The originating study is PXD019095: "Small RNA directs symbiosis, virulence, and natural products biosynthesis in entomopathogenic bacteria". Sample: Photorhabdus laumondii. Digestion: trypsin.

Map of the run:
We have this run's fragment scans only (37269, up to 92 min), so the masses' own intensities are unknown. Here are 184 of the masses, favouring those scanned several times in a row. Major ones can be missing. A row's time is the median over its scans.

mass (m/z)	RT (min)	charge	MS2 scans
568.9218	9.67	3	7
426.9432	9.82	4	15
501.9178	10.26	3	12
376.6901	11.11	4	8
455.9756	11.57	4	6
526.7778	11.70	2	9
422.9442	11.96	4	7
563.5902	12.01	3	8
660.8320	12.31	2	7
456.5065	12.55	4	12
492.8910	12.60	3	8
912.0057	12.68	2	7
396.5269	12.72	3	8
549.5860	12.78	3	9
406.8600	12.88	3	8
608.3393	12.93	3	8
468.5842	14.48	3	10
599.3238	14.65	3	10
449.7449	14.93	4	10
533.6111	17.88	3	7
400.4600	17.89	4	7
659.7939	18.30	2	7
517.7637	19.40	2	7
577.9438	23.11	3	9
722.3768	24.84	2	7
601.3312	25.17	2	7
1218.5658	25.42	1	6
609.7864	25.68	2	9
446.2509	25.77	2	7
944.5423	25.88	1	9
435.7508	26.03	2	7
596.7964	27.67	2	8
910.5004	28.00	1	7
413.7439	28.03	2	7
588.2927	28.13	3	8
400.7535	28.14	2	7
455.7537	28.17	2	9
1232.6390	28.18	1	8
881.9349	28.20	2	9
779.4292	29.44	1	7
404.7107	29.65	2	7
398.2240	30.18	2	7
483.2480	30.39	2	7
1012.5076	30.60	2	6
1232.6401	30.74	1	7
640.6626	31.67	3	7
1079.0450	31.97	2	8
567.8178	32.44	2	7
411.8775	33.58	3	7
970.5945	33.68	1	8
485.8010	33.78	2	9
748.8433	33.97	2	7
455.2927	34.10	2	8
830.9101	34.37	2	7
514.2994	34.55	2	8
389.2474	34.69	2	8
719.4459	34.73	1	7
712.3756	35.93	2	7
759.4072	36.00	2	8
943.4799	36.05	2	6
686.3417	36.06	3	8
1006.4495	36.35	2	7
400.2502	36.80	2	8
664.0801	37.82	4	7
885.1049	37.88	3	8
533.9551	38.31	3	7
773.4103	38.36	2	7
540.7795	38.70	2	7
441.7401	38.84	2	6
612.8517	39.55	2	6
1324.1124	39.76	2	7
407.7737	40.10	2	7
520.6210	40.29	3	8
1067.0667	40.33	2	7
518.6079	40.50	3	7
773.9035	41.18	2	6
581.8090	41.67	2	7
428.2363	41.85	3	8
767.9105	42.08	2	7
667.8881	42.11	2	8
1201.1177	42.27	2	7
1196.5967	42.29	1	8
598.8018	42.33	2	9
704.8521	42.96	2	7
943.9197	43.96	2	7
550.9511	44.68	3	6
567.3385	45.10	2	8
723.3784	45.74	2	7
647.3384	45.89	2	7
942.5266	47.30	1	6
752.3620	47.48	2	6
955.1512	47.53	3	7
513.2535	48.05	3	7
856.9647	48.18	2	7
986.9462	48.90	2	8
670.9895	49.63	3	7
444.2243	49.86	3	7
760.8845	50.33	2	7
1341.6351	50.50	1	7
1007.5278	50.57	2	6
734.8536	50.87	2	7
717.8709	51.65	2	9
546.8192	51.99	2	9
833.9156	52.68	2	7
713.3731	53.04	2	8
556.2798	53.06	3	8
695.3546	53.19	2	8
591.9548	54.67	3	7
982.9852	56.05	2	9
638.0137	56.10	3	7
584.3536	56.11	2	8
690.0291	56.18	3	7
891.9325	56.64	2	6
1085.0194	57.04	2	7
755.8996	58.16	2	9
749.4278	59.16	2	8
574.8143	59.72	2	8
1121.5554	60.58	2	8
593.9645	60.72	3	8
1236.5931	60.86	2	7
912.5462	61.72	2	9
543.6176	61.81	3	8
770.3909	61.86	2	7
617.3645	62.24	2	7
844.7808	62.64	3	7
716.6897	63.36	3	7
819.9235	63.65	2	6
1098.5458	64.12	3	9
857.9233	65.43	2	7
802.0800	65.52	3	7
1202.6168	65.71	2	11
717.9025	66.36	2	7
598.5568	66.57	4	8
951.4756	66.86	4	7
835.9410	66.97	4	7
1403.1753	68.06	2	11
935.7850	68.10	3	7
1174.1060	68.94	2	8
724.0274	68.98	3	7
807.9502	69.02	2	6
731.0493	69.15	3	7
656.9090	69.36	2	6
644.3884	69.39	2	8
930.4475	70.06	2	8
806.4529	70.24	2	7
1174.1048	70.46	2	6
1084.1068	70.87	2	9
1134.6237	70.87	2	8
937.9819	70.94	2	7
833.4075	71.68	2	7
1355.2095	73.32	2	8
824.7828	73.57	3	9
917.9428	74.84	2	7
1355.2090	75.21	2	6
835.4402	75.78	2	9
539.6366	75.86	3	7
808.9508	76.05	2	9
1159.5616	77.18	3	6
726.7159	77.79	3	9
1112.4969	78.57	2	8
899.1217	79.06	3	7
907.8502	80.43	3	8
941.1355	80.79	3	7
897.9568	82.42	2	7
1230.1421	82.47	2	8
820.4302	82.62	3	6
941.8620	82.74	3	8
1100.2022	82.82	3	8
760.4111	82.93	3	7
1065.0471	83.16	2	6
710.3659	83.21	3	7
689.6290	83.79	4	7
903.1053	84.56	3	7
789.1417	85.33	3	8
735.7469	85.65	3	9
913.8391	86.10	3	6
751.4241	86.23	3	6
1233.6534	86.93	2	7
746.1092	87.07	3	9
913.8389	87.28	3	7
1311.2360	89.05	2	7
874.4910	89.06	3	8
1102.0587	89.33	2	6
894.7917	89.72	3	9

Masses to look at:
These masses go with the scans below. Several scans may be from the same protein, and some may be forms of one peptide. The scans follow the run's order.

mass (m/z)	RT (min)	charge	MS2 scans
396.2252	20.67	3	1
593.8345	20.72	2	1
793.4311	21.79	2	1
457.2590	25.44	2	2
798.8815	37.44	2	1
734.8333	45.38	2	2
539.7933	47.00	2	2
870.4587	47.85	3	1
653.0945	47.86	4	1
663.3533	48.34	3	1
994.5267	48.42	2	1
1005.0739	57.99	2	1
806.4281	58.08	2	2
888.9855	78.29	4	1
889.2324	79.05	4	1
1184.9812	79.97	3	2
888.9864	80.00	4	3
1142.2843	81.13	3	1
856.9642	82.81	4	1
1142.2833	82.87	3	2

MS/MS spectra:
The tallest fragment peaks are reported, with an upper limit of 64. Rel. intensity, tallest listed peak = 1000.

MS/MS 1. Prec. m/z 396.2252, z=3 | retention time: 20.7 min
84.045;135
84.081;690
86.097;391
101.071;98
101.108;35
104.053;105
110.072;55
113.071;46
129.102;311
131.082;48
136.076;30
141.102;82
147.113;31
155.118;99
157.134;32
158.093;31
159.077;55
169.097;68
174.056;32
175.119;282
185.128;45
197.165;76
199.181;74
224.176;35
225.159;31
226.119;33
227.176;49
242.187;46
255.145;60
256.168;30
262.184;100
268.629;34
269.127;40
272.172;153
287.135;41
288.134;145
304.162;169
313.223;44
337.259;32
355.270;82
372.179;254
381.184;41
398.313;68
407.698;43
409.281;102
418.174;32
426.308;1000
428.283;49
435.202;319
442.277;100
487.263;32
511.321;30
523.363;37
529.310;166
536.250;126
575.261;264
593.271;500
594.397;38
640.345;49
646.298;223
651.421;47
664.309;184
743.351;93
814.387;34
Peptide candidates:
- KLIAPAGTMER (prob. 0.99)
Protein: Glutathione transferase GstA (gstA, A0A6L9JLU7)
Fragment matches:
  175.119 y1
  304.162 y2
  435.202 y3
  536.250 y4
  268.629 y4^2+
  593.271 y5
  664.309 y6
  381.184 y7^2+
  242.187 b2
  355.270 b3
  426.308 b4
  523.363 b5
  262.184 b5^2+
  594.397 b6
  651.421 b7
  158.093 y1-NH3
  287.135 y2-NH3
  418.174 y3-NH3
  575.261 y5-H2O
  288.134 y5-H2O^2+
  646.298 y6-H2O
  743.351 y7-H2O
  372.179 y7-H2O^2+
  814.387 y8-H2O
  407.698 y8-H2O^2+
  224.176 b2-H2O
  225.159 b2-NH3
  337.259 b3-H2O
  409.281 b4-NH3
  101.108 a1
  398.313 a4
  131.082 GT-CO internal
  141.102 AP-CO internal
  157.134 IA-CO internal
  159.077 GT internal
  169.097 AP internal
  185.128 IA internal
  199.181 LI-CO internal
  226.119 PAG internal
  227.176 LI internal
  84.045 imm. E-H2O
  84.081 imm. K-NH3
  86.097 imm. L/I
  104.053 imm. M

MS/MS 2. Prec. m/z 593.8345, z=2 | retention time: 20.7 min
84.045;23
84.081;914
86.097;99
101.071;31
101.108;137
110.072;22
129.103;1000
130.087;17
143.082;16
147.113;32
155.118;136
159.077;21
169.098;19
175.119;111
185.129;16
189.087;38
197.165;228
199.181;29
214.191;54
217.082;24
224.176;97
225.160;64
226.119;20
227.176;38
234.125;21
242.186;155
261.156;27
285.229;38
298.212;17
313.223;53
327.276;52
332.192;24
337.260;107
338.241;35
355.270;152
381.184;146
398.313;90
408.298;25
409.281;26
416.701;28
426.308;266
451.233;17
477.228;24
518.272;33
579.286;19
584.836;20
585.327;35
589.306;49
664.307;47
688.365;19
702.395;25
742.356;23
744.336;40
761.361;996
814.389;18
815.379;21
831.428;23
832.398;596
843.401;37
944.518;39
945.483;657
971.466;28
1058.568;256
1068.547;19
Same neutral mass as scan 1, in a different charge state and at about the same time. The peaks in common include scan 1's b2, b3, b4, y1, y6 and y7^2+.
Peptide candidates:
- KLIAPAGTMER (prob. 0.99)
Protein: Glutathione transferase GstA (gstA, A0A6L9JLU7)
Fragment matches:
  175.119 y1
  664.307 y6
  761.361 y7
  381.184 y7^2+
  832.398 y8
  416.701 y8^2+
  945.483 y9
  1058.568 y10
  242.186 b2
  355.270 b3
  426.308 b4
  744.336 y7-NH3
  814.389 y8-H2O
  815.379 y8-NH3
  224.176 b2-H2O
  225.160 b2-NH3
  337.260 b3-H2O
  338.241 b3-NH3
  408.298 b4-H2O
  409.281 b4-NH3
  101.108 a1
  214.191 a2
  327.276 a3
  398.313 a4
  585.327 precursor-NH3^2+
  159.077 GT internal
  169.098 AP internal
  185.129 IA internal
  199.181 LI-CO internal
  226.119 PAG internal
  227.176 LI internal
  298.212 LIA internal
  84.045 imm. E-H2O
  84.081 imm. K-NH3
  86.097 imm. L/I
Probable co-eluting peptide: SEQTYQFER, 2+, precursor 594.27. Ions: b2 217.082, y3 451.233, y4 579.286, y5 742.356, y6 843.401, y7 971.466

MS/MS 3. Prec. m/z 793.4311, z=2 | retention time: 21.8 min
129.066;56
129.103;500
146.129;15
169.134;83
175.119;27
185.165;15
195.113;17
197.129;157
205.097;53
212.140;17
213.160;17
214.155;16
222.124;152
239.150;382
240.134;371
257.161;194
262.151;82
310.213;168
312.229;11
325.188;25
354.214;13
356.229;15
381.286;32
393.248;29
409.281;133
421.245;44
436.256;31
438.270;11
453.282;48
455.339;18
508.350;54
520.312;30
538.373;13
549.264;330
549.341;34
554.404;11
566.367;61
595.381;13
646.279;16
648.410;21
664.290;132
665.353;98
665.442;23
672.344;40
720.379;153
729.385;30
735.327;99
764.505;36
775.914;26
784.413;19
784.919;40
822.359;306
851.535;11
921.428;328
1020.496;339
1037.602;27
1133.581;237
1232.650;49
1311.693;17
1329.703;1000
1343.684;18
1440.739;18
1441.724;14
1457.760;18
Peptide candidates:
- KQPVIVVSAN(+0.98)GTESR (prob. 0.99)
Protein: Rhodanese-like domain-containing protein (GPY51_07210, A0A6L9JII8)
Fragment matches:
  175.119 y1
  262.151 y2
  549.264 y5
  664.290 y6
  735.327 y7
  822.359 y8
  921.428 y9
  1020.496 y10
  1133.581 y11
  1232.650 y12
  1329.703 y13
  665.353 y13^2+
  1457.760 y14
  729.385 y14^2+
  257.161 b2
  354.214 b3
  453.282 b4
  566.367 b5
  665.442 b6
  764.505 b7
  851.535 b8
  1037.602 b10
  646.279 y6-H2O
  1311.693 y13-H2O
  1440.739 y14-NH3
  720.379 y14-H2O^2+
  239.150 b2-H2O
  240.134 b2-NH3
  436.256 b4-NH3
  549.341 b5-NH3
  648.410 b6-NH3
  538.373 a5
  784.919 precursor-NH3^2+
  169.134 PV-CO internal
  185.165 VI-CO internal
  197.129 PV internal
  213.160 VI internal
  310.213 PVI internal
  312.229 VIV internal
  325.188 QPV internal
  409.281 PVIV internal
  438.270 QPVI internal
  508.350 PVIVV internal
  595.381 PVIVVS internal
  1441.724 y14-NH3 isotope

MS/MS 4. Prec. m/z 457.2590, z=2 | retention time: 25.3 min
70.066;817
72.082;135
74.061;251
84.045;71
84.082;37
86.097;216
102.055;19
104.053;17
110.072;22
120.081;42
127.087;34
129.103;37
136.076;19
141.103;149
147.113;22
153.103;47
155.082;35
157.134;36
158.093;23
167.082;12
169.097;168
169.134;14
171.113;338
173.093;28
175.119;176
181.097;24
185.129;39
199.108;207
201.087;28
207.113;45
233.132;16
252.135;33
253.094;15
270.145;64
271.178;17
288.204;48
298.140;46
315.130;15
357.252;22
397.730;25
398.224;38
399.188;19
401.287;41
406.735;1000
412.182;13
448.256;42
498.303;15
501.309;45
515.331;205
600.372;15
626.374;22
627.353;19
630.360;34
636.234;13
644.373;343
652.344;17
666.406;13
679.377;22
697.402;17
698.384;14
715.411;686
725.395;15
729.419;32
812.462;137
Peptide candidates:
- TPAENLLR (prob. 0.99)
Protein: Rhodanese-like domain-containing protein (GPY51_07210, A0A6L9JII8)
Fragment matches:
  175.119 y1
  288.204 y2
  401.287 y3
  515.331 y4
  644.373 y5
  715.411 y6
  812.462 y7
  406.735 y7^2+
  199.108 b2
  270.145 b3
  399.188 b4
  158.093 y1-NH3
  271.178 y2-NH3
  498.303 y4-NH3
  627.353 y5-NH3
  697.402 y6-H2O
  698.384 y6-NH3
  397.730 y7-H2O^2+
  398.224 y7-NH3^2+
  181.097 b2-H2O
  252.135 b3-H2O
  74.061 a1
  171.113 a2
  448.256 precursor-H2O^2+
  141.103 PA-CO internal
  169.097 PA internal
  173.093 AE-CO internal
  201.087 AE internal
  298.140 PAE internal
  315.130 AEN internal
  412.182 PAEN internal
  70.066 imm. P
  84.045 imm. E-H2O
  86.097 imm. L/I
  102.055 imm. E

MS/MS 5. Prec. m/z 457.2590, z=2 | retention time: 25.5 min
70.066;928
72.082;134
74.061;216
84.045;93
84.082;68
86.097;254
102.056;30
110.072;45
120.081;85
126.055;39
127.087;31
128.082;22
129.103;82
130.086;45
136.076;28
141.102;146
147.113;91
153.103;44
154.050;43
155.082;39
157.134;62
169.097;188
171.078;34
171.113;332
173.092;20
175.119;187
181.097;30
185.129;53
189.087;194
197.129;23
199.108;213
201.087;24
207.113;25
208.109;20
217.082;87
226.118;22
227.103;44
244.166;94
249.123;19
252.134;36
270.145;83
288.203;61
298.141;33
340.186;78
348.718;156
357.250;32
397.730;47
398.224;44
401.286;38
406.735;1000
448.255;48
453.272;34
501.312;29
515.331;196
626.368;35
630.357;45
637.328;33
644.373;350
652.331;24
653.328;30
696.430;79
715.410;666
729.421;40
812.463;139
Same precursor as scan 4 and at about the same time. Shared peaks include that scan's y1, y2, y3, y4, y5, y6, y7 and y7^2+.
Peptide candidates:
- TPAENLLR (prob. 0.99)
Protein: Rhodanese-like domain-containing protein (GPY51_07210, A0A6L9JII8)
Fragment matches:
  175.119 y1
  288.203 y2
  401.286 y3
  515.331 y4
  644.373 y5
  715.410 y6
  812.463 y7
  406.735 y7^2+
  199.108 b2
  270.145 b3
  626.368 y5-H2O
  397.730 y7-H2O^2+
  398.224 y7-NH3^2+
  181.097 b2-H2O
  252.134 b3-H2O
  74.061 a1
  171.113 a2
  448.255 precursor-H2O^2+
  141.102 PA-CO internal
  169.097 PA internal
  173.092 AE-CO internal
  201.087 AE internal
  298.141 PAE internal
  70.066 imm. P
  84.045 imm. E-H2O
  86.097 imm. L/I
  102.056 imm. E

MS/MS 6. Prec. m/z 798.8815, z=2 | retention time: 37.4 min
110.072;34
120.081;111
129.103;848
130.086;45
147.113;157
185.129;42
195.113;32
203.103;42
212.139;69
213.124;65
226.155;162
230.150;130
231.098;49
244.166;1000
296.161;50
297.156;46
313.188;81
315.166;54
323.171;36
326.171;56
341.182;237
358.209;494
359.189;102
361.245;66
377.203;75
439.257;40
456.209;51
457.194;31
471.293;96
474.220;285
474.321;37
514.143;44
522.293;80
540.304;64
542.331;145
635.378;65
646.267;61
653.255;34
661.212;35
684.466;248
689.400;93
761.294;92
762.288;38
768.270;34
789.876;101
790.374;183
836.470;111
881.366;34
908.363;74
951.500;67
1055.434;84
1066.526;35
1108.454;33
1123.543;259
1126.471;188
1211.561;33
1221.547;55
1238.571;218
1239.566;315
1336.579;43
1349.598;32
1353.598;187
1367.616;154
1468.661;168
Peptide candidates:
- KTEN(+0.98)GDDFFAINPK (prob. 0.99)
Protein: Glutathione transferase GstA (gstA, A0A6L9JLU7)
Fragment matches:
  147.113 y1
  244.166 y2
  358.209 y3
  471.293 y4
  542.331 y5
  689.400 y6
  836.470 y7
  951.500 y8
  1066.526 y9
  1123.543 y10
  1238.571 y11
  1367.616 y12
  1468.661 y13
  230.150 b2
  359.189 b3
  474.220 b4
  646.267 b6
  761.294 b7
  908.363 b8
  1055.434 b9
  1126.471 b10
  1353.598 b12
  129.103 y1-H2O
  130.086 y1-NH3
  226.155 y2-H2O
  1349.598 y12-H2O
  212.139 b2-H2O
  213.124 b2-NH3
  341.182 b3-H2O
  456.209 b4-H2O
  457.194 b4-NH3
  1108.454 b10-H2O
  1221.547 b11-H2O
  1336.579 b12-NH3
  789.876 precursor-H2O^2+
  790.374 precursor-NH3^2+
  185.129 AI internal
  203.103 TE-CO internal
  231.098 TE internal
  120.081 imm. F
  762.288 b7 isotope
  1239.566 y11 isotope

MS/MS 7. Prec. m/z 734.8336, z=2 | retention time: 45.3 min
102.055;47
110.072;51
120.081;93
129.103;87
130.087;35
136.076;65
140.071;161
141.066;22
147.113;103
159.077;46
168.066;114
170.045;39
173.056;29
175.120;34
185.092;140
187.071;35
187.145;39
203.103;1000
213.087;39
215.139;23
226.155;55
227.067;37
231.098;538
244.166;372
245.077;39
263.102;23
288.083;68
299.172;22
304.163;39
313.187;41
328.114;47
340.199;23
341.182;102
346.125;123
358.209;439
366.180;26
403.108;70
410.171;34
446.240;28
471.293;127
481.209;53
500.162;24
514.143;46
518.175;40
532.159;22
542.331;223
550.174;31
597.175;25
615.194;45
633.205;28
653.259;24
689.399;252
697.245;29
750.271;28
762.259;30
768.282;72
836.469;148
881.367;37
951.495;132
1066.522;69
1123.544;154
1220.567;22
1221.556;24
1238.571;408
Against scan 6, this peptide measures about 128.10 Da lighter. Shared peaks include scan 6's y4, y5, y6, y7, y8, y9, y10 and y11. Shifted by that mass: scan 6's b3 to 231.098 (b2 here), b4 to 346.125 (b3 here), b6 to 518.175 (b5 here), b7 to 633.205 (b6 here).
Peptide candidates:
- TEN(+0.98)GDDFFAINPK (prob. 0.99)
Protein: Glutathione transferase GstA (gstA, A0A6L9JLU7)
Fragment matches:
  147.113 y1
  244.166 y2
  358.209 y3
  471.293 y4
  542.331 y5
  689.399 y6
  836.469 y7
  951.495 y8
  1066.522 y9
  1123.544 y10
  1238.571 y11
  231.098 b2
  346.125 b3
  518.175 b5
  633.205 b6
  129.103 y1-H2O
  130.087 y1-NH3
  226.155 y2-H2O
  340.199 y3-H2O
  341.182 y3-NH3
  1220.567 y11-H2O
  213.087 b2-H2O
  328.114 b3-H2O
  500.162 b5-H2O
  615.194 b6-H2O
  762.259 b7-H2O
  203.103 a2
  173.056 N(+0.98)G internal
  227.067 EN(+0.98)-H2O internal
  245.077 EN(+0.98) internal
  263.102 DF internal
  288.083 N(+0.98)GD internal
  299.172 AIN internal
  366.180 FFA internal
  403.108 N(+0.98)GDD internal
  410.171 DFF internal
  446.240 FAIN internal
  481.209 DFFA internal
  102.055 imm. E
  120.081 imm. F
  1221.556 y11-H2O isotope

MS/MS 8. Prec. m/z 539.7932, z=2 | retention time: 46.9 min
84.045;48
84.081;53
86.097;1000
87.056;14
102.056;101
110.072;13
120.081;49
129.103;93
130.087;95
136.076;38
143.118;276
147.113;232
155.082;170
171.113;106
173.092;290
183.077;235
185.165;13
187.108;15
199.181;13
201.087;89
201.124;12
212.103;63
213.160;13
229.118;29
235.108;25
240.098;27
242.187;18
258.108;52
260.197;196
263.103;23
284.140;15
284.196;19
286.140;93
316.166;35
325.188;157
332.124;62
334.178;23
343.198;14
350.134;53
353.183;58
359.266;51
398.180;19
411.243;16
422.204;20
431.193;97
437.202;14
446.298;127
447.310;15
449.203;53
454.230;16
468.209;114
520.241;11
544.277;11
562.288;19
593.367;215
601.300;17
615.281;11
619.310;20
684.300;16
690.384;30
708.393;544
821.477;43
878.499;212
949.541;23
Peptide candidates:
- EAGLDFSVIK (prob. 0.99)
Protein: Glutathione transferase GstA (gstA, A0A6L9JLU7)
Fragment matches:
  147.113 y1
  260.197 y2
  359.266 y3
  446.298 y4
  593.367 y5
  708.393 y6
  821.477 y7
  411.243 y7^2+
  878.499 y8
  949.541 y9
  201.087 b2
  258.108 b3
  129.103 y1-H2O
  130.087 y1-NH3
  242.187 y2-H2O
  690.384 y6-H2O
  183.077 b2-H2O
  240.098 b3-H2O
  353.183 b4-H2O
  468.209 b5-H2O
  615.281 b6-H2O
  102.056 a1
  173.092 a2
  143.118 GL-CO internal
  171.113 GL internal
  185.165 VI-CO internal
  187.108 SV internal
  201.124 LD-CO internal
  213.160 VI internal
  229.118 LD internal
  235.108 FS internal
  263.103 DF internal
  286.140 GLD internal
  316.166 FSV-H2O internal
  332.124 DFS-H2O internal
  334.178 FSV internal
  350.134 DFS internal
  449.203 DFSV internal
  84.045 imm. E-H2O
  84.081 imm. K-NH3
  86.097 imm. L/I
  120.081 imm. F

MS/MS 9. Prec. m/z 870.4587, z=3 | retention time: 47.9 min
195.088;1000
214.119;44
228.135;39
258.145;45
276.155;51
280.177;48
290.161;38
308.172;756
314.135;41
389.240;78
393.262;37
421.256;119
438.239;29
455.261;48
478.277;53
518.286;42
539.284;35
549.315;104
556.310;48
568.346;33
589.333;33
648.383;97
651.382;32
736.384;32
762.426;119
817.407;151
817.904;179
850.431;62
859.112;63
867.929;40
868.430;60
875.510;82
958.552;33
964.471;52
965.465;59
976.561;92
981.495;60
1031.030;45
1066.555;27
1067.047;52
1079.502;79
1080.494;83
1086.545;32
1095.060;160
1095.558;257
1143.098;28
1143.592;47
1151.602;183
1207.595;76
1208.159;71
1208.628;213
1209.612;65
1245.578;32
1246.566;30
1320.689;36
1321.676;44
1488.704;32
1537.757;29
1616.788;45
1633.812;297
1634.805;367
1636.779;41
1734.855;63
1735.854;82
Peptide candidates:
- GHIIGAVNLTPSEIKDNNFAELEK (prob. 0.99)
Protein: Rhodanese-like domain-containing protein (GPY51_07210, A0A6L9JII8)
Fragment matches:
  276.155 y2
  389.240 y3
  518.286 y4
  736.384 y6
  850.431 y7
  964.471 y8
  1079.502 y9
  1207.595 y10
  1320.689 y11
  1633.812 y14
  817.407 y14^2+
  1734.855 y15
  867.929 y15^2+
  981.495 y17^2+
  1031.030 y18^2+
  1066.555 y19^2+
  1095.060 y20^2+
  1151.602 y21^2+
  195.088 b2
  308.172 b3
  421.256 b4
  478.277 b5
  549.315 b6
  648.383 b7
  762.426 b8
  875.510 b9
  976.561 b10
  258.145 y2-H2O
  1616.788 y14-NH3
  1086.545 y20-NH3^2+
  290.161 b3-H2O
  958.552 b10-H2O
  280.177 a3
  393.262 a4
  214.119 VN internal
  228.135 NL internal
  314.135 PSE internal
  817.904 y14^2+ isotope
  868.430 y15^2+ isotope
  965.465 y8 isotope
  1067.047 y19^2+ isotope
  1080.494 y9 isotope
  1095.558 y20^2+ isotope
  1321.676 y11 isotope
  1634.805 y14 isotope
  1735.854 y15 isotope

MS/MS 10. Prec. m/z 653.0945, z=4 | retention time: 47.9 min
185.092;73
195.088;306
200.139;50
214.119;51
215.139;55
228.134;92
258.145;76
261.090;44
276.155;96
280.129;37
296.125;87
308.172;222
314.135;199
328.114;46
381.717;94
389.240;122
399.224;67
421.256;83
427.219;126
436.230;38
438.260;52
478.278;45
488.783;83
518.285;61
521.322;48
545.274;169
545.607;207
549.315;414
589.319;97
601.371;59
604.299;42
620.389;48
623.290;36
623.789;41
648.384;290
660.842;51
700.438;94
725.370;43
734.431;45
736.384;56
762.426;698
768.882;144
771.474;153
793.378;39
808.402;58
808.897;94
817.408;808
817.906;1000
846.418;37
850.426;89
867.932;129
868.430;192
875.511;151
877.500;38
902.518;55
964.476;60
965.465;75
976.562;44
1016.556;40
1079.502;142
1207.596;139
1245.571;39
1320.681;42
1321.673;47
Same neutral mass as scan 9, in a different charge state and at about the same time. Recurring here: that scan's y6, y7, y8, y9, y10, y11, y14^2+ and y15^2+.
Peptide candidates:
- GHIIGAVNLTPSEIKDNNFAELEK (prob. 0.99)
Protein: Rhodanese-like domain-containing protein (GPY51_07210, A0A6L9JII8)
Fragment matches:
  276.155 y2
  389.240 y3
  518.285 y4
  589.319 y5
  736.384 y6
  850.426 y7
  964.476 y8
  1079.502 y9
  1207.596 y10
  604.299 y10^2+
  1320.681 y11
  660.842 y11^2+
  725.370 y12^2+
  768.882 y13^2+
  817.408 y14^2+
  545.274 y14^3+
  867.932 y15^2+
  195.088 b2
  308.172 b3
  421.256 b4
  478.278 b5
  549.315 b6
  648.384 b7
  762.426 b8
  381.717 b8^2+
  875.511 b9
  438.260 b9^2+
  976.562 b10
  488.783 b10^2+
  258.145 y2-H2O
  808.402 y14-H2O^2+
  808.897 y14-NH3^2+
  521.322 a6
  620.389 a7
  734.431 a8
  185.092 PS internal
  200.139 NL-CO internal
  214.119 VN internal
  215.139 LT internal
  228.134 NL internal
  296.125 PSE-H2O internal
  314.135 PSE internal
  399.224 LTPS internal
  427.219 PSEI internal
  545.607 y14^3+ isotope
  817.906 y14^2+ isotope
  868.430 y15^2+ isotope
  1321.673 y11 isotope

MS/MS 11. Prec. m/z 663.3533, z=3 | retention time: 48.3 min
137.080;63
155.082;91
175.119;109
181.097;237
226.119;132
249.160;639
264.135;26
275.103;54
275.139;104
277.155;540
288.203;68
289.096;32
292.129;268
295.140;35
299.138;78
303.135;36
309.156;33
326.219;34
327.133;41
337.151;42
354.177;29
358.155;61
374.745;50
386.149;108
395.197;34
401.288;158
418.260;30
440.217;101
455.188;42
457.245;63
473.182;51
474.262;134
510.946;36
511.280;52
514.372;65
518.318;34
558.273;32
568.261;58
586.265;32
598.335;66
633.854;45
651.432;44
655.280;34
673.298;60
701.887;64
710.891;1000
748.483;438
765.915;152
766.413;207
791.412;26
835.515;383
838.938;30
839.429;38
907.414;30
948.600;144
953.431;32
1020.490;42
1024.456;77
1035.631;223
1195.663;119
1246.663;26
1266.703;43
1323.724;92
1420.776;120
Peptide candidates:
- LYYQPGAC(+57.02)SLSPHIILR (prob. 0.99)
Protein: Glutathione transferase GstA (gstA, A0A6L9JLU7)
Fragment matches:
  175.119 y1
  288.203 y2
  401.288 y3
  514.372 y4
  651.432 y5
  326.219 y5^2+
  748.483 y6
  374.745 y6^2+
  835.515 y7
  418.260 y7^2+
  948.600 y8
  1035.631 y9
  518.318 y9^2+
  1195.663 y10
  598.335 y10^2+
  1266.703 y11
  633.854 y11^2+
  1323.724 y12
  1420.776 y13
  710.891 y13^2+
  277.155 b2
  440.217 b3
  701.887 y13-H2O^2+
  765.915 y14-H2O^2+
  766.413 y14-NH3^2+
  249.160 a2
  155.082 PG internal
  226.119 QP internal
  264.135 YQ-CO internal
  289.096 GAC(+57.02) internal
  292.129 YQ internal
  299.138 YY-CO internal
  327.133 YY internal
  354.177 QPGA internal
  386.149 PGAC(+57.02) internal
  455.188 YYQ internal
  473.182 PGAC(+57.02)S internal
  586.265 PGAC(+57.02)SL internal

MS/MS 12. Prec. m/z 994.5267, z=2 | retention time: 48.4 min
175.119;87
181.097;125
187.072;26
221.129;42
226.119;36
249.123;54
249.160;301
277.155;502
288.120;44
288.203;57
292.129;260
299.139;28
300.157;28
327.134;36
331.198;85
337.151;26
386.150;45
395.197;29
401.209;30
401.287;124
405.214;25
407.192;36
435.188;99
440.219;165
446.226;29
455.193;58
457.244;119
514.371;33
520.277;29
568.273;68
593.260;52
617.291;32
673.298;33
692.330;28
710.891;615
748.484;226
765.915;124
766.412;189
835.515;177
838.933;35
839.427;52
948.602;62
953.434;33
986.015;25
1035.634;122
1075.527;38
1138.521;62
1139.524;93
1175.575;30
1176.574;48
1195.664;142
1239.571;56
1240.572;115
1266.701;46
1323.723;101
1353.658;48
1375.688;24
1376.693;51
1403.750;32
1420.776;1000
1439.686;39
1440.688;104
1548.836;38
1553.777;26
Same neutral mass as scan 11, in a different charge state and at about the same time. The peaks in common include that scan's y7, y8, y9, y10, y11, y12, y13 and y13^2+.
Peptide candidates:
- LYYQPGAC(+57.02)SLSPHIILR (prob. 0.99)
Protein: Glutathione transferase GstA (gstA, A0A6L9JLU7)
Fragment matches:
  175.119 y1
  288.203 y2
  401.287 y3
  514.371 y4
  748.484 y6
  835.515 y7
  948.602 y8
  1035.634 y9
  1195.664 y10
  1266.701 y11
  1323.723 y12
  1420.776 y13
  710.891 y13^2+
  1548.836 y14
  277.155 b2
  440.219 b3
  568.273 b4
  1240.572 b11
  1403.750 y13-NH3
  765.915 y14-H2O^2+
  766.412 y14-NH3^2+
  249.160 a2
  986.015 precursor-NH3^2+
  226.119 QP internal
  292.129 YQ internal
  299.139 YY-CO internal
  327.134 YY internal
  386.150 PGAC(+57.02) internal
  455.193 YYQ internal
Probable co-eluting peptide: FTGEISLTGQNFVM(+15.99)DPSK, 2+, precursor 993.98. Ions: b2 249.123, y3 331.198, b4 435.188, y4 446.226, y5 593.260, y6 692.330, y8 953.434, y10 1138.521, y11 1239.571, y13 1439.686

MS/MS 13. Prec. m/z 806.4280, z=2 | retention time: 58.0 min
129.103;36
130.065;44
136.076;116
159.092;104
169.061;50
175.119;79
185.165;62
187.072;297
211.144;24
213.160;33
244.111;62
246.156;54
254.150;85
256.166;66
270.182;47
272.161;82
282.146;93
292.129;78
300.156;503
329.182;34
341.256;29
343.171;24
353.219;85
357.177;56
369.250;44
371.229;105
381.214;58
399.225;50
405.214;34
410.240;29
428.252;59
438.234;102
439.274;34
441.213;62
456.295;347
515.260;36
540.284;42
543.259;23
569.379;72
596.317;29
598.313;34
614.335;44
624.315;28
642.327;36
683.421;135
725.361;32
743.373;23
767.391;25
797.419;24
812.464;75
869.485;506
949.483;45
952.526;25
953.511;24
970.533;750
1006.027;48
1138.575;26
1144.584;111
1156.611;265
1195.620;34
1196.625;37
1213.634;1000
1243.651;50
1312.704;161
Peptide candidates:
- EGLVGWTGENLPLAR (prob. 0.99)
Protein: Rhodanese-like domain-containing protein (GPY51_07210, A0A6L9JII8)
Fragment matches:
  175.119 y1
  246.156 y2
  456.295 y4
  569.379 y5
  683.421 y6
  812.464 y7
  869.485 y8
  970.533 y9
  1156.611 y10
  1213.634 y11
  1312.704 y12
  187.072 b2
  300.156 b3
  399.225 b4
  642.327 b6
  743.373 b7
  952.526 y9-H2O
  953.511 y9-NH3
  1195.620 y11-H2O
  598.313 y11-H2O^2+
  169.061 b2-H2O
  282.146 b3-H2O
  381.214 b4-H2O
  438.234 b5-H2O
  624.315 b6-H2O
  725.361 b7-H2O
  272.161 a3
  371.229 a4
  614.335 a6
  797.419 precursor-H2O^2+
  185.165 LV-CO internal
  211.144 LP internal
  213.160 LV internal
  244.111 GW internal
  270.182 GLV internal
  357.177 ENL internal
  159.092 imm. W
  1196.625 y11-H2O isotope
Probable co-eluting peptide: VGVIVGAEQEVAEIAK, 2+, precursor 806.45. Ions: b3 256.166, b4 369.250, y11 1144.584, y12 1243.651

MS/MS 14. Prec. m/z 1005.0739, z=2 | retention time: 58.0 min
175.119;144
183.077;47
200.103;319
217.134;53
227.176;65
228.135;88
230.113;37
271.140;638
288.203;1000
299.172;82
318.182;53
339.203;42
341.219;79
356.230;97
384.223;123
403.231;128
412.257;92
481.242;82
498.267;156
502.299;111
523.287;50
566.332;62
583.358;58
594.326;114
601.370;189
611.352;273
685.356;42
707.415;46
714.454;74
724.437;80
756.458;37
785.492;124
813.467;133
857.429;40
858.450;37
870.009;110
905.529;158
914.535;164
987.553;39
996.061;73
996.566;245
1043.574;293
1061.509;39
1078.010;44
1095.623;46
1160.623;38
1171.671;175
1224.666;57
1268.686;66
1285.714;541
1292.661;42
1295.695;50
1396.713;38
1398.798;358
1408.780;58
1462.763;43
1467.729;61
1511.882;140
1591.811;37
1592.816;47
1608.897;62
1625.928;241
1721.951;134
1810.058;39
Peptide candidates:
- AQAINLINKEEAIVVDLR (prob. 0.99)
Protein: Rhodanese-like domain-containing protein (GPY51_07210, A0A6L9JII8)
Fragment matches:
  175.119 y1
  288.203 y2
  403.231 y3
  502.299 y4
  601.370 y5
  714.454 y6
  785.492 y7
  914.535 y8
  1043.574 y9
  1171.671 y10
  1285.714 y11
  1398.798 y12
  1511.882 y13
  1625.928 y14
  813.467 y14^2+
  870.009 y15^2+
  1810.058 y16
  905.529 y16^2+
  200.103 b2
  271.140 b3
  384.223 b4
  498.267 b5
  611.352 b6
  724.437 b7
  1095.623 b10
  1224.666 b11
  1295.695 b12
  1408.780 b13
  1721.951 b16
  583.358 y5-H2O
  1268.686 y11-NH3
  1608.897 y14-NH3
  183.077 b2-NH3
  481.242 b5-NH3
  594.326 b6-NH3
  707.415 b7-NH3
  356.230 a4
  996.061 precursor-H2O^2+
  996.566 precursor-NH3^2+
  227.176 LI internal
  228.135 IN internal
  299.172 AIN internal
  341.219 INL internal
  412.257 AINL internal

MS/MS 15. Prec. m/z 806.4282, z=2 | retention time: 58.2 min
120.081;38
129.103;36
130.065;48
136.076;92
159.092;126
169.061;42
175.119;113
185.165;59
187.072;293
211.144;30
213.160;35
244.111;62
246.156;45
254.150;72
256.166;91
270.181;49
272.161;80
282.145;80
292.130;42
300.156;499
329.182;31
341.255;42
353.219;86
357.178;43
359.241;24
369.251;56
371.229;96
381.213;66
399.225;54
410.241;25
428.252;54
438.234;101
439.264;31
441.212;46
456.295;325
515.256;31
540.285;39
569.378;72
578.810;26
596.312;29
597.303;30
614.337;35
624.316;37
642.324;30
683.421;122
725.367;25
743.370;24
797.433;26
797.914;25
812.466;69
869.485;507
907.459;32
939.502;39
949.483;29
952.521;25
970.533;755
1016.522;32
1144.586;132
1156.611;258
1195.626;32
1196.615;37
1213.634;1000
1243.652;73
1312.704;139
The same precursor as scan 13 and at about the same time. Shared peaks include scan 13's y5, y6, y7, y8, y9, y10, y11 and y12.
Peptide candidates:
- EGLVGWTGENLPLAR (prob. 0.99)
Protein: Rhodanese-like domain-containing protein (GPY51_07210, A0A6L9JII8)
Fragment matches:
  175.119 y1
  246.156 y2
  359.241 y3
  456.295 y4
  569.378 y5
  683.421 y6
  812.466 y7
  869.485 y8
  970.533 y9
  1156.611 y10
  578.810 y10^2+
  1213.634 y11
  1312.704 y12
  187.072 b2
  300.156 b3
  399.225 b4
  642.324 b6
  743.370 b7
  439.264 y4-NH3
  952.521 y9-H2O
  1195.626 y11-H2O
  1196.615 y11-NH3
  169.061 b2-H2O
  282.145 b3-H2O
  381.213 b4-H2O
  438.234 b5-H2O
  624.316 b6-H2O
  725.367 b7-H2O
  272.161 a3
  371.229 a4
  614.337 a6
  797.914 precursor-NH3^2+
  185.165 LV-CO internal
  211.144 LP internal
  213.160 LV internal
  244.111 GW internal
  270.181 GLV internal
  357.178 ENL internal
  159.092 imm. W
Probable co-eluting peptide: VGVIVGAEQEVAEIAK, 2+, precursor 806.45. Ions: b3 256.166, b4 369.251, y9 1016.522, y11 1144.586, y12 1243.652

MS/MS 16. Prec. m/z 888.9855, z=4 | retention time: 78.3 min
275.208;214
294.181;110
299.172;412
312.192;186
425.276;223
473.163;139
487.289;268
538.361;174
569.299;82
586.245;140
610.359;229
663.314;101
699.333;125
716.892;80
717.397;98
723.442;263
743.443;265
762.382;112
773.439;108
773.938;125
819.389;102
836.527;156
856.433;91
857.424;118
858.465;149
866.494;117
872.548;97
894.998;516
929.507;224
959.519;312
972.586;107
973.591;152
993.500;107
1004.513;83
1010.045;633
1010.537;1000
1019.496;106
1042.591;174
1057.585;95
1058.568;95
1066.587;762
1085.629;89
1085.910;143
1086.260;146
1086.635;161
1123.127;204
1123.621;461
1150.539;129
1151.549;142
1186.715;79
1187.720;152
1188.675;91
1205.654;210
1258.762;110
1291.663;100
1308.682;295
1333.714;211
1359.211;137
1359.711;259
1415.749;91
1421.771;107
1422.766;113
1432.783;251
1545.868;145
Peptide candidates:
- GQIPTLLLDNNEILTEGSVIVQYIADQKPDKK (prob. 0.99)
Protein: Glutathione transferase GstA (gstA, A0A6L9JLU7)
Fragment matches:
  275.208 y2
  487.289 y4
  743.443 y6
  858.465 y7
  929.507 y8
  1042.591 y9
  1205.654 y10
  1333.714 y11
  1432.783 y12
  716.892 y12^2+
  1545.868 y13
  773.439 y13^2+
  866.494 y15^2+
  894.998 y16^2+
  959.519 y17^2+
  1010.045 y18^2+
  1066.587 y19^2+
  1123.127 y20^2+
  1359.211 y24^2+
  1415.749 y25^2+
  299.172 b3
  610.359 b6
  723.442 b7
  836.527 b8
  1308.682 b12
  1421.771 b13
  1057.585 y19-H2O^2+
  1291.663 b12-NH3
  294.181 IPT-H2O internal
  312.192 IPT internal
  425.276 IPTL internal
  473.163 DNNE internal
  538.361 PTLLL internal
  717.397 y12^2+ isotope
  773.938 y13^2+ isotope
  1010.537 y18^2+ isotope
  1123.621 y20^2+ isotope
  1359.711 y24^2+ isotope
  1422.766 b13 isotope

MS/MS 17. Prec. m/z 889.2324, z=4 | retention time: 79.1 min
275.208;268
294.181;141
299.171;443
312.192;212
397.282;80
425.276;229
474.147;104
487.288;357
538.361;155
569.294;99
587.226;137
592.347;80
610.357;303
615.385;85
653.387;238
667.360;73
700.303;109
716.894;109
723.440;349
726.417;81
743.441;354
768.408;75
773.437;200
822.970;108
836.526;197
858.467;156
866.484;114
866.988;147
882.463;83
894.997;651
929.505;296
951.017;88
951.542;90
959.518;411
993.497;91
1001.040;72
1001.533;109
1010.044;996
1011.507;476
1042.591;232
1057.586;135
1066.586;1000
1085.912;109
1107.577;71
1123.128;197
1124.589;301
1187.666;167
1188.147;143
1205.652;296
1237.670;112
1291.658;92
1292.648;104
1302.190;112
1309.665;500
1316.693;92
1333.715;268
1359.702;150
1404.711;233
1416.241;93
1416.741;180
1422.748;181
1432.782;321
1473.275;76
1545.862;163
Against scan 16, this peptide measures about 0.99 Da heavier. The peaks in common include scan 16's y13, y13^2+, y15^2+, y16^2+, y17^2+, y18^2+, y19^2+ and y20^2+. Shifted by that mass, divided by the ion's charge: scan 16's b12 to 1309.665, b13 to 1422.748, y24^2+ to 1359.702, y25^2+ to 1416.241.
Peptide candidates:
- GQIPTLLLDNN(+0.98)EILTEGSVIVQYIADQKPDKK (prob. 0.80)
- GQIPTLLLDN(+0.98)NEILTEGSVIVQYIADQKPDKK (prob. 0.15)
Protein: Glutathione transferase GstA (gstA, A0A6L9JLU7)
Fragment matches (best match):
  275.208 y2
  487.288 y4
  615.385 y5
  743.441 y6
  858.467 y7
  929.505 y8
  1042.591 y9
  1205.652 y10
  1333.715 y11
  667.360 y11^2+
  1432.782 y12
  716.894 y12^2+
  1545.862 y13
  773.437 y13^2+
  822.970 y14^2+
  866.484 y15^2+
  894.997 y16^2+
  959.518 y17^2+
  1010.044 y18^2+
  1066.586 y19^2+
  1123.128 y20^2+
  1302.190 y23^2+
  1359.702 y24^2+
  1416.241 y25^2+
  1085.912 y29^3+
  299.171 b3
  610.357 b6
  723.440 b7
  836.526 b8
  1309.665 b12
  1422.748 b13
  726.417 y6-NH3
  1316.693 y11-NH3
  1001.040 y18-H2O^2+
  1001.533 y18-NH3^2+
  1057.586 y19-H2O^2+
  592.347 b6-H2O
  1291.658 b12-H2O
  1292.648 b12-NH3
  294.181 IPT-H2O internal
  312.192 IPT internal
  425.276 IPTL internal
  474.147 DNN(+0.98)E internal
  538.361 PTLLL internal
  653.387 PTLLLD internal
  866.988 y15^2+ isotope
  1416.741 y25^2+ isotope

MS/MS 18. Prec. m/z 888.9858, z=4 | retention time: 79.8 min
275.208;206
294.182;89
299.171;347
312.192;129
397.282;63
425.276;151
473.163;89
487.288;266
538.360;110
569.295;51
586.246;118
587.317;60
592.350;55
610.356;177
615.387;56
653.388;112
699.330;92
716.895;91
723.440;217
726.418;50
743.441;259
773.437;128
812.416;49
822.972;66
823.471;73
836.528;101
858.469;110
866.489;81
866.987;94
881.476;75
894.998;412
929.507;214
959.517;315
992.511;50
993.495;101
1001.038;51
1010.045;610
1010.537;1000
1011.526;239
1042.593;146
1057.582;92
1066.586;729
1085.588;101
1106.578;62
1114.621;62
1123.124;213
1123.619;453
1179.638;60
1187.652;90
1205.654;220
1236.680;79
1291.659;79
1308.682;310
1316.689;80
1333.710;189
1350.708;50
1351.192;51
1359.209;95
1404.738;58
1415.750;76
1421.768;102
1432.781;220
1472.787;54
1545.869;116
Same precursor as scan 16, but 2 min later. The peaks in common include that scan's y15^2+, y16^2+, y17^2+, y18^2+, y19^2+, y20^2+, y24^2+ and y25^2+.
Peptide candidates:
- GQIPTLLLDNNEILTEGSVIVQYIADQKPDKK (prob. 0.99)
Protein: Glutathione transferase GstA (gstA, A0A6L9JLU7)
Fragment matches:
  275.208 y2
  487.288 y4
  615.387 y5
  743.441 y6
  858.469 y7
  929.507 y8
  1042.593 y9
  1205.654 y10
  1333.710 y11
  1432.781 y12
  716.895 y12^2+
  1545.869 y13
  773.437 y13^2+
  822.972 y14^2+
  866.489 y15^2+
  894.998 y16^2+
  959.517 y17^2+
  1010.045 y18^2+
  1066.586 y19^2+
  1123.124 y20^2+
  1187.652 y21^2+
  1359.209 y24^2+
  1415.750 y25^2+
  1085.588 y29^3+
  299.171 b3
  610.356 b6
  723.440 b7
  836.528 b8
  1179.638 b11
  1308.682 b12
  1421.768 b13
  726.418 y6-NH3
  1316.689 y11-NH3
  1001.038 y18-H2O^2+
  1057.582 y19-H2O^2+
  1114.621 y20-NH3^2+
  592.350 b6-H2O
  1291.659 b12-NH3
  1404.738 b13-NH3
  294.182 IPT-H2O internal
  312.192 IPT internal
  425.276 IPTL internal
  473.163 DNNE internal
  538.360 PTLLL internal
  653.388 PTLLLD internal
  823.471 y14^2+ isotope
  866.987 y15^2+ isotope
  1010.537 y18^2+ isotope
  1123.619 y20^2+ isotope

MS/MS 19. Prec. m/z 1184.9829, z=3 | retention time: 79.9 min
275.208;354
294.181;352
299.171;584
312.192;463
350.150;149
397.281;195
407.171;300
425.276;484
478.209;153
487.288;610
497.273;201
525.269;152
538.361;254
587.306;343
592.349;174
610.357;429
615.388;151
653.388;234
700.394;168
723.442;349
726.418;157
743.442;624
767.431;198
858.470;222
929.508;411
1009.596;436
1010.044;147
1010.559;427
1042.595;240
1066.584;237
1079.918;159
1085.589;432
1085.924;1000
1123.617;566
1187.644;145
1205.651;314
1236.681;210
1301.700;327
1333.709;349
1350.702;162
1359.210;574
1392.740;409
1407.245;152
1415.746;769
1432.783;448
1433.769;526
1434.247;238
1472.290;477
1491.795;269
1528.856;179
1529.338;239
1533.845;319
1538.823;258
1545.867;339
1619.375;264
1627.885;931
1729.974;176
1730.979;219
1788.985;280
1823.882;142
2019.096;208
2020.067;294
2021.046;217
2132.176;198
The same neutral mass as scan 18, at another charge and at about the same time. Shared peaks include scan 18's y12, y13, y18^2+, y19^2+, y21^2+, y24^2+, y25^2+ and y29^3+.
Peptide candidates:
- GQIPTLLLDNNEILTEGSVIVQYIADQKPDKK (prob. 0.99)
Protein: Glutathione transferase GstA (gstA, A0A6L9JLU7)
Fragment matches:
  275.208 y2
  487.288 y4
  615.388 y5
  743.442 y6
  858.470 y7
  929.508 y8
  1042.595 y9
  1205.651 y10
  1333.709 y11
  1432.783 y12
  1545.867 y13
  1788.985 y16
  2019.096 y18
  1010.044 y18^2+
  2132.176 y19
  1066.584 y19^2+
  1187.644 y21^2+
  1301.700 y23^2+
  1359.210 y24^2+
  1415.746 y25^2+
  1472.290 y26^2+
  1627.885 y29^2+
  1085.589 y29^3+
  299.171 b3
  497.273 b5
  610.357 b6
  723.442 b7
  1533.845 b28^2+
  726.418 y6-NH3
  1350.702 y24-NH3^2+
  1407.245 y25-NH3^2+
  1619.375 y29-NH3^2+
  592.349 b6-H2O
  294.181 IPT-H2O internal
  312.192 IPT internal
  425.276 IPTL internal
  538.361 PTLLL internal
  653.388 PTLLLD internal
  1085.924 y29^3+ isotope
  1433.769 y12 isotope
  2020.067 y18 isotope
  2021.046 y18 2nd isotope

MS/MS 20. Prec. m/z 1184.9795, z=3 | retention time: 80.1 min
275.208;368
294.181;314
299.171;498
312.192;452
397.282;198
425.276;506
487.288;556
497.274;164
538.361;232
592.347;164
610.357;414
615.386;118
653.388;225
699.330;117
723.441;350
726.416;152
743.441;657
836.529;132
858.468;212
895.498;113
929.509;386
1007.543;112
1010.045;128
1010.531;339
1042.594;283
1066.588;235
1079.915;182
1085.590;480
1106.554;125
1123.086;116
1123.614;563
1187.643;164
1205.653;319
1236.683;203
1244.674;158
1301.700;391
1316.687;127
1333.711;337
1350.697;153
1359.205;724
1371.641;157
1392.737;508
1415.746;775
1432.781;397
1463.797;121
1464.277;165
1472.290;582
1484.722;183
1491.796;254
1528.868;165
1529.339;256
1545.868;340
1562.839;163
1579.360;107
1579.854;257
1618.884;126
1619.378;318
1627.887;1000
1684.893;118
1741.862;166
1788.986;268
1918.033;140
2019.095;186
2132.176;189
The same neutral mass as scan 18, at another charge and at about the same time. Recurring here: that scan's y12, y13, y18^2+, y19^2+, y21^2+, y24^2+, y25^2+ and y29^3+.
Peptide candidates:
- GQIPTLLLDNNEILTEGSVIVQYIADQKPDKK (prob. 0.99)
Protein: Glutathione transferase GstA (gstA, A0A6L9JLU7)
Fragment matches:
  275.208 y2
  487.288 y4
  615.386 y5
  743.441 y6
  858.468 y7
  929.509 y8
  1042.594 y9
  1205.653 y10
  1333.711 y11
  1432.781 y12
  1545.868 y13
  1788.986 y16
  1918.033 y17
  2019.095 y18
  1010.045 y18^2+
  2132.176 y19
  1066.588 y19^2+
  1187.643 y21^2+
  1244.674 y22^2+
  1301.700 y23^2+
  1359.205 y24^2+
  1415.746 y25^2+
  1472.290 y26^2+
  1579.360 y28^2+
  1627.887 y29^2+
  1085.590 y29^3+
  299.171 b3
  497.274 b5
  610.357 b6
  723.441 b7
  836.529 b8
  726.416 y6-NH3
  1316.687 y11-NH3
  1350.697 y24-NH3^2+
  1463.797 y26-NH3^2+
  1619.378 y29-NH3^2+
  592.347 b6-H2O
  1618.884 b15-NH3
  294.181 IPT-H2O internal
  312.192 IPT internal
  425.276 IPTL internal
  538.361 PTLLL internal
  653.388 PTLLLD internal
  1464.277 y26-NH3^2+ isotope
  1579.854 y28^2+ isotope

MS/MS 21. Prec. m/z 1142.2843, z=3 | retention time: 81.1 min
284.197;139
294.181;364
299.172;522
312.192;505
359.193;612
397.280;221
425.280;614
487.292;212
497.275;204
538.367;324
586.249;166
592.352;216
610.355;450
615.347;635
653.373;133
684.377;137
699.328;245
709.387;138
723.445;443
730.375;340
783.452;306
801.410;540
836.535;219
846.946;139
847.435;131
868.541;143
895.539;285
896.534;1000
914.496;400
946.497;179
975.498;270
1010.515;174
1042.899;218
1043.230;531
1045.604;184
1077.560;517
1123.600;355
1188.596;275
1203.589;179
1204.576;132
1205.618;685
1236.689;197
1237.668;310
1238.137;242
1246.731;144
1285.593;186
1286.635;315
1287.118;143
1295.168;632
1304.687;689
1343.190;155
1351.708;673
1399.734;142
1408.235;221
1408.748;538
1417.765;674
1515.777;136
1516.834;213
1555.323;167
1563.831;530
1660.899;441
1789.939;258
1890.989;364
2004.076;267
Relative to scan 16, this peptide measures about 128.08 Da lighter. Shared peaks include scan 16's b3, b6, b7 and b8. Shifted by that mass: scan 16's y6 to 615.347 (y5 here), y7 to 730.375 (y6 here), y8 to 801.410 (y7 here), y9 to 914.496 (y8 here), y10 to 1077.560 (y9 here).
Peptide candidates:
- GQIPTLLLDNNEILTEGSVIVQYIADQKPDK (prob. 0.99)
Protein: Glutathione transferase GstA (gstA, A0A6L9JLU7)
Fragment matches:
  359.193 y3
  487.292 y4
  615.347 y5
  730.375 y6
  801.410 y7
  914.496 y8
  1077.560 y9
  1205.618 y10
  1304.687 y11
  1417.765 y12
  709.387 y12^2+
  1516.834 y13
  1660.899 y15
  1789.939 y16
  1890.989 y17
  2004.076 y18
  1123.600 y20^2+
  1295.168 y23^2+
  1351.708 y24^2+
  1408.235 y25^2+
  1563.831 y28^2+
  1042.899 y28^3+
  299.172 b3
  497.275 b5
  610.355 b6
  723.445 b7
  836.535 b8
  1188.596 y10-NH3
  1343.190 y24-NH3^2+
  1555.323 y28-NH3^2+
  592.352 b6-H2O
  294.181 IPT-H2O internal
  312.192 IPT internal
  425.280 IPTL internal
  538.367 PTLLL internal
  1043.230 y28^3+ isotope
  1408.748 y25^2+ isotope

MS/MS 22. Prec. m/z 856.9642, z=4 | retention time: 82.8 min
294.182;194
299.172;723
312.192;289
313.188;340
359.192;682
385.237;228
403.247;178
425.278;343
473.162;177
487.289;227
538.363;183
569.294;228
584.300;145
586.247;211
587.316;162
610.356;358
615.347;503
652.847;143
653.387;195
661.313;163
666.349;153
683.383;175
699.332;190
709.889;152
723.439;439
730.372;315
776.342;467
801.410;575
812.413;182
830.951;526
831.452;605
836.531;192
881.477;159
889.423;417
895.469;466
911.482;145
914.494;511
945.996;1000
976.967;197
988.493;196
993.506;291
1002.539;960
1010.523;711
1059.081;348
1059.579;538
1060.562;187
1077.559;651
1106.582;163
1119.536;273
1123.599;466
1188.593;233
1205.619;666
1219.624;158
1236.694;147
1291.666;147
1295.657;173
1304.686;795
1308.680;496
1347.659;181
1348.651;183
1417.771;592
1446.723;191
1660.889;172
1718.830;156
The same neutral mass as scan 21, in a different charge state, but 2 min later. Recurring here: that scan's y7, y8, y9, y10, y11, y12, y15 and y20^2+.
Peptide candidates:
- GQIPTLLLDNNEILTEGSVIVQYIADQKPDK (prob. 0.99)
Protein: Glutathione transferase GstA (gstA, A0A6L9JLU7)
Fragment matches:
  359.192 y3
  487.289 y4
  615.347 y5
  730.372 y6
  801.410 y7
  914.494 y8
  1077.559 y9
  1205.619 y10
  1304.686 y11
  652.847 y11^2+
  1417.771 y12
  1660.889 y15
  830.951 y15^2+
  895.469 y16^2+
  945.996 y17^2+
  1002.539 y18^2+
  1059.081 y19^2+
  1123.599 y20^2+
  299.172 b3
  610.356 b6
  723.439 b7
  836.531 b8
  1308.680 b12
  1188.593 y10-NH3
  294.182 IPT-H2O internal
  312.192 IPT internal
  425.278 IPTL internal
  473.162 DNNE internal
  538.363 PTLLL internal
  653.387 PTLLLD internal
  831.452 y15^2+ isotope
  1059.579 y19^2+ isotope

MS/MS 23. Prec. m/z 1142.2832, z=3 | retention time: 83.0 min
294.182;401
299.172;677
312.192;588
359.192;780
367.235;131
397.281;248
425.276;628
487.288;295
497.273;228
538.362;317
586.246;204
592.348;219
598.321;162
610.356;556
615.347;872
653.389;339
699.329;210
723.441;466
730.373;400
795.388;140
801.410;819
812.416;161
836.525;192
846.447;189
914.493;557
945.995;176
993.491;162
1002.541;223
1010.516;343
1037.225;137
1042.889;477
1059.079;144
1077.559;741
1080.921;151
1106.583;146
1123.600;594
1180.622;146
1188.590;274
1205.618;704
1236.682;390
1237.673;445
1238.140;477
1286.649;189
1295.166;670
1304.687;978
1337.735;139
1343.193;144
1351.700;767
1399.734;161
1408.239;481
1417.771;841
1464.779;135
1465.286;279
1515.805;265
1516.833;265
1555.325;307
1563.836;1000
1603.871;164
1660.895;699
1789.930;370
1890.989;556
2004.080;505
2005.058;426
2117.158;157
The same neutral mass as scan 22, in a different charge state and at about the same time. The peaks in common include scan 22's y10, y11, y12, y15, y17^2+, y18^2+, y19^2+ and y20^2+.
Peptide candidates:
- GQIPTLLLDNNEILTEGSVIVQYIADQKPDK (prob. 0.99)
Protein: Glutathione transferase GstA (gstA, A0A6L9JLU7)
Fragment matches:
  359.192 y3
  487.288 y4
  615.347 y5
  730.373 y6
  801.410 y7
  914.493 y8
  1077.559 y9
  1205.618 y10
  1304.687 y11
  1417.771 y12
  1516.833 y13
  1603.871 y14
  1660.895 y15
  1789.930 y16
  1890.989 y17
  945.995 y17^2+
  2004.080 y18
  1002.541 y18^2+
  2117.158 y19
  1059.079 y19^2+
  1123.600 y20^2+
  1180.622 y21^2+
  1295.166 y23^2+
  1351.700 y24^2+
  1408.239 y25^2+
  1464.779 y26^2+
  1563.836 y28^2+
  1042.889 y28^3+
  299.172 b3
  497.273 b5
  610.356 b6
  723.441 b7
  836.525 b8
  598.321 y5-NH3
  1188.590 y10-NH3
  1343.193 y24-NH3^2+
  1555.325 y28-NH3^2+
  592.348 b6-H2O
  294.182 IPT-H2O internal
  312.192 IPT internal
  425.276 IPTL internal
  538.362 PTLLL internal
  653.389 PTLLLD internal
  1465.286 y26^2+ isotope
  2005.058 y18 isotope

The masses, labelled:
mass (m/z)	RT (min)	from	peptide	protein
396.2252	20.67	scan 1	KLIAPAGTMER	gstA
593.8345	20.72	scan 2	KLIAPAGTMER	gstA
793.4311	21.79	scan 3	KQPVIVVSAN(+0.98)GTESR	Rhodanese-like domain-containing protein (A0A6L9JII8)
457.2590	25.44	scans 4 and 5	TPAENLLR	Rhodanese-like domain-containing protein (A0A6L9JII8)
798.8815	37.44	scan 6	KTEN(+0.98)GDDFFAINPK	gstA
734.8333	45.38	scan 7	TEN(+0.98)GDDFFAINPK	gstA
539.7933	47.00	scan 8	EAGLDFSVIK	gstA
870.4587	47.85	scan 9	GHIIGAVNLTPSEIKDNNFAELEK	Rhodanese-like domain-containing protein (A0A6L9JII8)
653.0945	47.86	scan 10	GHIIGAVNLTPSEIKDNNFAELEK	Rhodanese-like domain-containing protein (A0A6L9JII8)
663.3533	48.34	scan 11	LYYQPGAC(+57.02)SLSPHIILR	gstA
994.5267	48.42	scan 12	LYYQPGAC(+57.02)SLSPHIILR	gstA
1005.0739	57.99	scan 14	AQAINLINKEEAIVVDLR	Rhodanese-like domain-containing protein (A0A6L9JII8)
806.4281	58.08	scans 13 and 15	EGLVGWTGENLPLAR	Rhodanese-like domain-containing protein (A0A6L9JII8)
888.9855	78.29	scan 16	GQIPTLLLDNNEILTEGSVIVQYIADQKPDKK	gstA
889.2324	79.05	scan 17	GQIPTLLLDNN(+0.98)EILTEGSVIVQYIADQKPDKK (site uncertain)	gstA
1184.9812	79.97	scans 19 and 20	GQIPTLLLDNNEILTEGSVIVQYIADQKPDKK	gstA
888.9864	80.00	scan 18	GQIPTLLLDNNEILTEGSVIVQYIADQKPDKK	gstA
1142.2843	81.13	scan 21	GQIPTLLLDNNEILTEGSVIVQYIADQKPDK	gstA
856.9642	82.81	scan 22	GQIPTLLLDNNEILTEGSVIVQYIADQKPDK	gstA
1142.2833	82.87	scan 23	GQIPTLLLDNNEILTEGSVIVQYIADQKPDK	gstA

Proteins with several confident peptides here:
- Scans 1, 2, 6, 7, 8, 11, 12, 16, 17, 18, 19, 20, 21, 22 and 23: 7 peptides of Glutathione transferase GstA (gstA, A0A6L9JLU7). These scans cover residues 3-29 and 36-91 of its 201 residues.
- Scans 3, 4, 5, 9, 10, 13, 14 and 15: 5 peptides of Rhodanese-like domain-containing protein (GPY51_07210, A0A6L9JII8). These scans cover residues 44-61, 69-92, 95-117 and 128-142 of its 145 residues.